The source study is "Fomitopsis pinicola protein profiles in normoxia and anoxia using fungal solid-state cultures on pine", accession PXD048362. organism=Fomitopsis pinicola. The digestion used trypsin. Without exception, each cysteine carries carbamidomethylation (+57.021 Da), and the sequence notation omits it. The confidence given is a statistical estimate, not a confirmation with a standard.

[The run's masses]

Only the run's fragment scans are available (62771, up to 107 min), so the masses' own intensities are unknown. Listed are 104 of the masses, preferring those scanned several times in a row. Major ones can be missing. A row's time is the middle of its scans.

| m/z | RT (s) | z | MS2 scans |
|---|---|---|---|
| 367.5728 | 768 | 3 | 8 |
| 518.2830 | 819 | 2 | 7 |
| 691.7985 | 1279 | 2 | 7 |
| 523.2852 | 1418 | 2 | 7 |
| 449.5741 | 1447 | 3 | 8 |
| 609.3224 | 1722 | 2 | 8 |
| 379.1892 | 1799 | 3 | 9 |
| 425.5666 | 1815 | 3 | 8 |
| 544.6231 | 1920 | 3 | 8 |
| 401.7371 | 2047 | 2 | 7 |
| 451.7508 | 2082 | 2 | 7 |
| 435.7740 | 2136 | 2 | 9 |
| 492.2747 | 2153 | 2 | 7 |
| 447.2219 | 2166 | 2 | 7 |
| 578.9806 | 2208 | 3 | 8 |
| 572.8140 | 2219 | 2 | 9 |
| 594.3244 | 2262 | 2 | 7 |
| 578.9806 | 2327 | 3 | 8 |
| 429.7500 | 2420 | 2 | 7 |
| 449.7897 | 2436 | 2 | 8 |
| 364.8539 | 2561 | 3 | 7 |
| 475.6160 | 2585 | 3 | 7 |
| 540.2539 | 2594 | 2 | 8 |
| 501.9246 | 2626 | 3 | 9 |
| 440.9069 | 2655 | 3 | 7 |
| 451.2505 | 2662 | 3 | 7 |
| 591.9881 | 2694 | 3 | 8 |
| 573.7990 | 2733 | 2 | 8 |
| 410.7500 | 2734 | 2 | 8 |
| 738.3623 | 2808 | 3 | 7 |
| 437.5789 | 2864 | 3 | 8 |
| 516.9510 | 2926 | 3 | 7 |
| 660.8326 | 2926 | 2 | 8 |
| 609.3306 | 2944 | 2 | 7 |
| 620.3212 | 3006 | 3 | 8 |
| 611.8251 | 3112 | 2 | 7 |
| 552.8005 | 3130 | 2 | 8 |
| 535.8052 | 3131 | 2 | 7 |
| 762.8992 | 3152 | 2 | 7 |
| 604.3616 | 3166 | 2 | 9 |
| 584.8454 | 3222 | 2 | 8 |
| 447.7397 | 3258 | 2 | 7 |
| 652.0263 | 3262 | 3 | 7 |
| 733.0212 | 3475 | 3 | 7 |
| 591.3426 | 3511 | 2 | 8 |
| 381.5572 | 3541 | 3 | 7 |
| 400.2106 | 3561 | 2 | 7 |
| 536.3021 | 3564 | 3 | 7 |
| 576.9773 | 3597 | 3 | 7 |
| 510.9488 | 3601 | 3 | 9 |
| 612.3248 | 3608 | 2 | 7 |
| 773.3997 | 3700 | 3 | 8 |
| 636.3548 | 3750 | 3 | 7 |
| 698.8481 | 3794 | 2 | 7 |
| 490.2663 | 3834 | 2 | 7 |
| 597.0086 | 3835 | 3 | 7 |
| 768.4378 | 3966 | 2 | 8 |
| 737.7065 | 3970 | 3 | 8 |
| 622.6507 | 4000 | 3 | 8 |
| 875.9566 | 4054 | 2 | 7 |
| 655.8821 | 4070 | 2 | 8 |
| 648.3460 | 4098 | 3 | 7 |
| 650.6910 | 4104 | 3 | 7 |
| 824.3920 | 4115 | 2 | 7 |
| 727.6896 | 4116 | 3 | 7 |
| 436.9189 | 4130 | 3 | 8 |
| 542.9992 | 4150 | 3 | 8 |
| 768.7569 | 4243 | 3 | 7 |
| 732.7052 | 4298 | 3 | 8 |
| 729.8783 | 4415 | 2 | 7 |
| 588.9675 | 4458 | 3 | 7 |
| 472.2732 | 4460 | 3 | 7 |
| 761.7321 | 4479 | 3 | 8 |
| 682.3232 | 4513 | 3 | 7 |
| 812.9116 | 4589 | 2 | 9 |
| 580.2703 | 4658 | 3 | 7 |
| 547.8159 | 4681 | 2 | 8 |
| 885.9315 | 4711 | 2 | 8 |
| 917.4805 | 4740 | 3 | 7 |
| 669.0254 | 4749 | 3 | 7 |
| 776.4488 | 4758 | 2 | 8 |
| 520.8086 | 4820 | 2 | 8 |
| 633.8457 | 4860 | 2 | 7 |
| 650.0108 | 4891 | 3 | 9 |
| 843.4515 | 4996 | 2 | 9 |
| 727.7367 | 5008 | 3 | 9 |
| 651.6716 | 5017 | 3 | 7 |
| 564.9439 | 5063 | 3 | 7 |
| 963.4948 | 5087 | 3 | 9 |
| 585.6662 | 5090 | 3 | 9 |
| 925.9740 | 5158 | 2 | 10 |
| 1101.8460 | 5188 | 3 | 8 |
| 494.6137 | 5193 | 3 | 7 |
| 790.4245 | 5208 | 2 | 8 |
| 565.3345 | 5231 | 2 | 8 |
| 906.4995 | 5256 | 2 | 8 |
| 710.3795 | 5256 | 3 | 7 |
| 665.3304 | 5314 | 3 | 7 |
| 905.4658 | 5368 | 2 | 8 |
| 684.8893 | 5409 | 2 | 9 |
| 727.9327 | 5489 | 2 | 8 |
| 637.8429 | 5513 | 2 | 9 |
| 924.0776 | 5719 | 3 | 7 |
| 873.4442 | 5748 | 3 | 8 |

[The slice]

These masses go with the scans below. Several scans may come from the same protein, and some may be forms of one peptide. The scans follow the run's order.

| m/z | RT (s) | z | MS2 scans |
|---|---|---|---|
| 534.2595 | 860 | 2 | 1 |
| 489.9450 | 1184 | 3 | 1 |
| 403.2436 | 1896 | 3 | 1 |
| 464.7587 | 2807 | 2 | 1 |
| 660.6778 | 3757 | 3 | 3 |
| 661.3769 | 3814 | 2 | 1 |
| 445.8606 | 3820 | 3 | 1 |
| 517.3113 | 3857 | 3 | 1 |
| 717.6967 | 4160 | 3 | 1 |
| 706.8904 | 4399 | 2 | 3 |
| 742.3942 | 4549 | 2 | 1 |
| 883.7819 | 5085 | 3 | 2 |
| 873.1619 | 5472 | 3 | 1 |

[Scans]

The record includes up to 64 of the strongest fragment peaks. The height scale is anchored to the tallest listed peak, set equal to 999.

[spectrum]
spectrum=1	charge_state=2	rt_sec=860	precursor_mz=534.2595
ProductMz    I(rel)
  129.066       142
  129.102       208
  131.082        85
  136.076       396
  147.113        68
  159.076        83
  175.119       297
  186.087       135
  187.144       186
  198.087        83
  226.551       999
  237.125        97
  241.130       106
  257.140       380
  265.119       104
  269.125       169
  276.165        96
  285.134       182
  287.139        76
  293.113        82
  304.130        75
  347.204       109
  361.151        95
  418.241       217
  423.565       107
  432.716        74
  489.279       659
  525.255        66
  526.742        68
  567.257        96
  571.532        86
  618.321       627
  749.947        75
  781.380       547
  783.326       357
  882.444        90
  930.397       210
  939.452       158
Peak labels:
129.07 → b2
131.08 → int. GT-CO
136.08 → immonium Y
159.08 → int. GT
175.12 → y1
186.09 → b3
237.13 → int. TY-CO
265.12 → int. TY
269.13 → b4-H2O
276.17 → y2
287.14 → b4
293.11 → int. YE
347.20 → y3
418.24 → y4
432.72 → y8-H2O++
489.28 → y5
525.26 → p-H2O++
618.32 → y6
781.38 → y7
882.44 → y8
939.45 → y9
Peptide candidates:
1. AGGTYEAAATR (confidence 99%)
From: Choline/carnitine acyltransferase domain-containing protein (FOMPIDRAFT_1117071, S8EDA4, Fomitopsis schrenkii)

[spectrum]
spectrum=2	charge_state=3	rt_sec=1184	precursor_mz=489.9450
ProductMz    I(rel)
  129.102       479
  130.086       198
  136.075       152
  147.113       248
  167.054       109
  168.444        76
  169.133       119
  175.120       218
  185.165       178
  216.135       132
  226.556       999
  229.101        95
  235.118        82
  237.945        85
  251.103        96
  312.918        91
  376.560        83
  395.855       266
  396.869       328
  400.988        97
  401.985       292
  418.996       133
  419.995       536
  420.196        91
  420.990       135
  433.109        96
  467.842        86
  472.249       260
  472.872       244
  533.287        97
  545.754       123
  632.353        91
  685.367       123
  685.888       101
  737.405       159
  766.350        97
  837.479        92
Peak labels: nothing assigned
Peptide candidates: none found

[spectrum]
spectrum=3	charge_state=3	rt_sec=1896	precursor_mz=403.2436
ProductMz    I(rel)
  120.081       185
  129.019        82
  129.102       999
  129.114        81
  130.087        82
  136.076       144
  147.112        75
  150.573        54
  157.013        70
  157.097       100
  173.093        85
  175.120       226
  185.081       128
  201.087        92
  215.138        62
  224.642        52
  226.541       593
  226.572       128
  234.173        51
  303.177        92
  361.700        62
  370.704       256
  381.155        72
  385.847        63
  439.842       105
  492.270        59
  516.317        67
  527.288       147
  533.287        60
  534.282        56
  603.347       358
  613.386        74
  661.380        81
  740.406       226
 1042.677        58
Peak labels: nothing assigned
Peptide candidates: unidentified

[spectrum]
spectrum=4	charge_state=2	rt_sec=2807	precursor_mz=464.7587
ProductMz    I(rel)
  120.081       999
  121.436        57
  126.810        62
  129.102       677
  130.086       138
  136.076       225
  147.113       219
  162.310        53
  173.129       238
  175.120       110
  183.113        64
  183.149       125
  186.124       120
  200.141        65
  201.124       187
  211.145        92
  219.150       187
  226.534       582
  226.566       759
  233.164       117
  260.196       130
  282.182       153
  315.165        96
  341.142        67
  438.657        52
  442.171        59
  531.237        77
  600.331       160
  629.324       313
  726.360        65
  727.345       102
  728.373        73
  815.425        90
Peak labels: nothing assigned
Peptide candidates: unassigned

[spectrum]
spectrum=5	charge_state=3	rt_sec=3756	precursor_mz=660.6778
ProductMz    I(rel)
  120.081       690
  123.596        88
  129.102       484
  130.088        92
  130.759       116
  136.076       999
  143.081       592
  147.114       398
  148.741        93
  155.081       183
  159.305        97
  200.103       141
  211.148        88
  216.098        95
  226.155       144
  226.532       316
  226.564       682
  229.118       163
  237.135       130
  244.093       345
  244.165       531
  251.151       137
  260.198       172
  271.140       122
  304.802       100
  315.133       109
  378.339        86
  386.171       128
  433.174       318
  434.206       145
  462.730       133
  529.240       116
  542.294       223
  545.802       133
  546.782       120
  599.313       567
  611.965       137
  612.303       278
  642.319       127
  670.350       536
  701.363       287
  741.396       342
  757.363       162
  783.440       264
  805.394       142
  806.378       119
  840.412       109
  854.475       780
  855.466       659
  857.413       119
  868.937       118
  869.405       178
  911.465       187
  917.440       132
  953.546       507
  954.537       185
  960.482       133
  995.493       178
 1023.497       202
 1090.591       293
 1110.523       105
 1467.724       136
Peak labels:
129.10 → y1-H2O
130.09 → y1-NH3
136.08 → immonium Y
143.08 → b2
147.11 → y1
155.08 → int. GP
200.10 → int. AQ
216.10 → int. QD-CO
226.16 → y2-H2O
229.12 → int. DL
237.14 → int. HV
244.09 → int. QD
244.17 → y2
251.15 → int. LH
271.14 → b3
386.17 → b4
529.24 → int. YDLH
542.29 → y5
545.80 → y11++
599.31 → y6
670.35 → y7
741.40 → y14++
783.44 → y8
854.48 → y9
868.94 → b17++
953.55 → y10
1090.59 → y11
Peptide candidates:
1. AAQDLYDLHVALAGPSNPK (confidence 99%)
From: Choline/carnitine acyltransferase domain-containing protein (FOMPIDRAFT_1117071, S8EDA4, Fomitopsis schrenkii)

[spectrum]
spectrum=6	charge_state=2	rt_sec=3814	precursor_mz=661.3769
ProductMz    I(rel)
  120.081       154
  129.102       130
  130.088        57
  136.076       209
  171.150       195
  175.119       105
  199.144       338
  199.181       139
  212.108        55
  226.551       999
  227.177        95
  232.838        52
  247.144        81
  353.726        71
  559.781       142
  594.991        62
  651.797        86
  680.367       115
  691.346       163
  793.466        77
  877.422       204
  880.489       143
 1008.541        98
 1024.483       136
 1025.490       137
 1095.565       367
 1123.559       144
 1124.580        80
Peak labels:
136.08 → immonium Y
175.12 → y1
199.18 → a2
227.18 → b2
680.37 → y6
793.47 → y7
880.49 → y8
1008.54 → y10
1095.57 → y11
Peptide candidates:
1. ILSGASLTLAYGR (confidence 99%)
From: ABC transporter domain-containing protein (DAEQUDRAFT_738491, A0A165PYU2, Daedalea quercina)

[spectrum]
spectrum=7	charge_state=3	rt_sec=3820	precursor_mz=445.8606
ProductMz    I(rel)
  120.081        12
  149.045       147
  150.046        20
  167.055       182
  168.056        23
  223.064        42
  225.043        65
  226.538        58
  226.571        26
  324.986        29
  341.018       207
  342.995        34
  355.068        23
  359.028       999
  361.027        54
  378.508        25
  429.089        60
Peak labels: nothing assigned
Peptide candidates: unknown

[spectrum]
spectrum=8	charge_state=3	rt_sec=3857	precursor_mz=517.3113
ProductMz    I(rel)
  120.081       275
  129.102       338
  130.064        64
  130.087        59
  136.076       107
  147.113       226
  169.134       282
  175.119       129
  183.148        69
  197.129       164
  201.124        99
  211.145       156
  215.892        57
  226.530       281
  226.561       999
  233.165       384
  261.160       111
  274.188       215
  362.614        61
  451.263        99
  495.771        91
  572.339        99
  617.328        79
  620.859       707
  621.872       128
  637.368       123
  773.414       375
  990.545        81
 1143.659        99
Peak labels:
129.10 → y1-H2O
130.09 → y1-NH3
147.11 → y1
183.15 → a2
211.15 → b2
572.34 → y10++
620.86 → y11++
1143.66 → y10
Peptide candidates:
1. LPVPPLKDTIDTLK (confidence 90%)
From: Choline/carnitine acyltransferase domain-containing protein (FOMPIDRAFT_1117071, S8EDA4, Fomitopsis schrenkii)

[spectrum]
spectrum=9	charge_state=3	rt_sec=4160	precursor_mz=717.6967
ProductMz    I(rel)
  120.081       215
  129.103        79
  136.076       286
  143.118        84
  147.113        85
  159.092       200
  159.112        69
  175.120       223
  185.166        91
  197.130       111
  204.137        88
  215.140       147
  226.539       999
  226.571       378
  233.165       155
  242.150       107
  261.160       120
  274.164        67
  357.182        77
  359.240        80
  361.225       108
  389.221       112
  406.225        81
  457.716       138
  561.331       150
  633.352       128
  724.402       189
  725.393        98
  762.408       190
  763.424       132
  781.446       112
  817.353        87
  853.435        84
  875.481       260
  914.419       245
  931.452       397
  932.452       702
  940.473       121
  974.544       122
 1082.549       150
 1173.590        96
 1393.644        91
Peak labels:
136.08 → immonium Y
159.09 → immonium W
175.12 → y1
359.24 → y3
561.33 → y5
724.40 → y6
781.45 → b7
853.44 → y7
932.45 → b16++
940.47 → y8
1082.55 → b9
Peptide candidates:
1. ETLRPIAWDESEYTTALR (confidence 99%)
From: Choline/carnitine acyltransferase domain-containing protein (FOMPIDRAFT_1117071, S8EDA4, Fomitopsis schrenkii)

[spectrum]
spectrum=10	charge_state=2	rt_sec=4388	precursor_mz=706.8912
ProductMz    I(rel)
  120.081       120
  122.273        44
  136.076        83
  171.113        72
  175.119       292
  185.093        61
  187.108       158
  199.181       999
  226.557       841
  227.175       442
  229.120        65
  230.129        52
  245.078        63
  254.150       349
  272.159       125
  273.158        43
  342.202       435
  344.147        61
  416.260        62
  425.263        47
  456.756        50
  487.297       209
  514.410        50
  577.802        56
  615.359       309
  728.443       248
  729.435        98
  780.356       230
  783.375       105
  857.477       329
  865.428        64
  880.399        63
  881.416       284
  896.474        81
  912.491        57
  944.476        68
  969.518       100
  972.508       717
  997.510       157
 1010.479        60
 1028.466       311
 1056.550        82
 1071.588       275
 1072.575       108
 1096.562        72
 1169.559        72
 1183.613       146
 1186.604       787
Peak labels:
175.12 → y1
199.18 → a2
227.18 → b2
245.08 → int. DE
342.20 → b3
344.15 → int. VDE
416.26 → y3
487.30 → y4
615.36 → y5
728.44 → y6
857.48 → y7
969.52 → a9
972.51 → y8
997.51 → b9
1071.59 → y9
1186.60 → y10
Peptide candidates:
1. LLDVDELQAQIR (confidence 99%)
From: Choline/carnitine acyltransferase domain-containing protein (FOMPIDRAFT_1117071, S8EDA4, Fomitopsis schrenkii)

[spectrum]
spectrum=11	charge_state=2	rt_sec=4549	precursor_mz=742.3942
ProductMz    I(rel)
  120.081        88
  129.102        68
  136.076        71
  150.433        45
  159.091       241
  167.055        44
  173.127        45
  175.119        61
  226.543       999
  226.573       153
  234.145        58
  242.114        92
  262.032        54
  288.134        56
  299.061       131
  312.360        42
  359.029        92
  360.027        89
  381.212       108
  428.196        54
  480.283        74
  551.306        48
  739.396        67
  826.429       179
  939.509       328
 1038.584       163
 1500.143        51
Peak labels:
120.08 → immonium F
129.10 → y1-H2O
159.09 → immonium W
234.15 → y2
242.11 → b3-H2O
288.13 → int. TW
381.21 → y3
428.20 → b4-H2O
480.28 → y4
739.40 → y7
826.43 → y8
939.51 → y9
1038.58 → y10
Peptide candidates:
1. ASTWVLSTSAVFSK (confidence 99%)
From: Choline/carnitine acyltransferase domain-containing protein (FOMPIDRAFT_1117071, S8EDA4, Fomitopsis schrenkii)

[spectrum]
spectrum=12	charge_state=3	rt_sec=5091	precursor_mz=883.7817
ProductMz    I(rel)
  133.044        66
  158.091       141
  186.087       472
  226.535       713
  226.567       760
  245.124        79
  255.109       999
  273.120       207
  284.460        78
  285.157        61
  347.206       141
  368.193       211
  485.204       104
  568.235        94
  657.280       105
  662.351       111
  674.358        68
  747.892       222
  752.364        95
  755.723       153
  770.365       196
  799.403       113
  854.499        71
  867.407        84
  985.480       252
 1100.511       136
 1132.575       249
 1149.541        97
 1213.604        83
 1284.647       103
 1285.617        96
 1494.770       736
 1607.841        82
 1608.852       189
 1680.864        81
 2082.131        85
Peak labels:
158.09 → a2
186.09 → b2
245.12 → a3
255.11 → b3-H2O
273.12 → b3
347.21 → y3
368.19 → b4-H2O
485.20 → int. PSDGQ
662.35 → y6
747.89 → y13++
799.40 → y7
985.48 → y8
1100.51 → y9
1132.58 → y21++
1213.60 → y10
1284.65 → y11
1494.77 → y13
1607.84 → y14
Peptide candidates:
1. NASIPSDGQTALPIALDWHISDATR (confidence 99%)
From: Choline/carnitine acyltransferase domain-containing protein (FOMPIDRAFT_1117071, S8EDA4, Fomitopsis schrenkii)

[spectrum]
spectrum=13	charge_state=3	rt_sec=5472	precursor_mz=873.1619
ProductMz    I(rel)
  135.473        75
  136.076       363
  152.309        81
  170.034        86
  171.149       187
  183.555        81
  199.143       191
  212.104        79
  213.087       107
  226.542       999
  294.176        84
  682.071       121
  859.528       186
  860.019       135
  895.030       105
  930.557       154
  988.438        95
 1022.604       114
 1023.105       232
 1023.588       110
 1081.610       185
Peak labels:
136.08 → immonium Y
171.15 → a2
199.14 → b2
859.53 → y17++
895.03 → y18++
930.56 → y19++
1022.60 → y21++
1023.11 → y21++ M+1
1081.61 → y11
Peptide candidates:
1. VVYPDPSAAPTLLLVGHSLGGSVIVR (confidence 60%)
2. none of these (confidence 40%)
From: Protein phosphatase methylesterase 1 (FOMPIDRAFT_150069, S8F2C9, Fomitopsis schrenkii), if the peptide is right

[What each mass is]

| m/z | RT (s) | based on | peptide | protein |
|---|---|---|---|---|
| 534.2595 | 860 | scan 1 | AGGTYEAAATR | Choline/carnitine acyltransferase domain-containing protein (S8EDA4) |
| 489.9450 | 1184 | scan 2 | not assigned | - |
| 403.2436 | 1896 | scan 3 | not assigned | - |
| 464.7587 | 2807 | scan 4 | not assigned | - |
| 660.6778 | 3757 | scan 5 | AAQDLYDLHVALAGPSNPK | Choline/carnitine acyltransferase domain-containing protein (S8EDA4) |
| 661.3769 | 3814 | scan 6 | ILSGASLTLAYGR | ABC transporter domain-containing protein (A0A165PYU2) |
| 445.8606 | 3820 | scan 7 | not assigned | - |
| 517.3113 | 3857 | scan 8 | LPVPPLKDTIDTLK | Choline/carnitine acyltransferase domain-containing protein (S8EDA4) |
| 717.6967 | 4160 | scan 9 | ETLRPIAWDESEYTTALR | Choline/carnitine acyltransferase domain-containing protein (S8EDA4) |
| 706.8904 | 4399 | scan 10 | LLDVDELQAQIR | Choline/carnitine acyltransferase domain-containing protein (S8EDA4) |
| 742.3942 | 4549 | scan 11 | ASTWVLSTSAVFSK | Choline/carnitine acyltransferase domain-containing protein (S8EDA4) |
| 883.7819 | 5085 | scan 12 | NASIPSDGQTALPIALDWHISDATR | Choline/carnitine acyltransferase domain-containing protein (S8EDA4) |
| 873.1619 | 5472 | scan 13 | VVYPDPSAAPTLLLVGHSLGGSVIVR (uncertain) | Protein phosphatase methylesterase 1 (S8F2C9), if the peptide is right |

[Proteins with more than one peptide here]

- Scans 1, 5, 8, 9, 10, 11 and 12: 7 peptides of Choline/carnitine acyltransferase domain-containing protein (FOMPIDRAFT_1117071, S8EDA4, Fomitopsis schrenkii). These scans cover residues 33-64, 218-229, 366-390, 452-462, 549-562 and 611-629 of its 632 residues.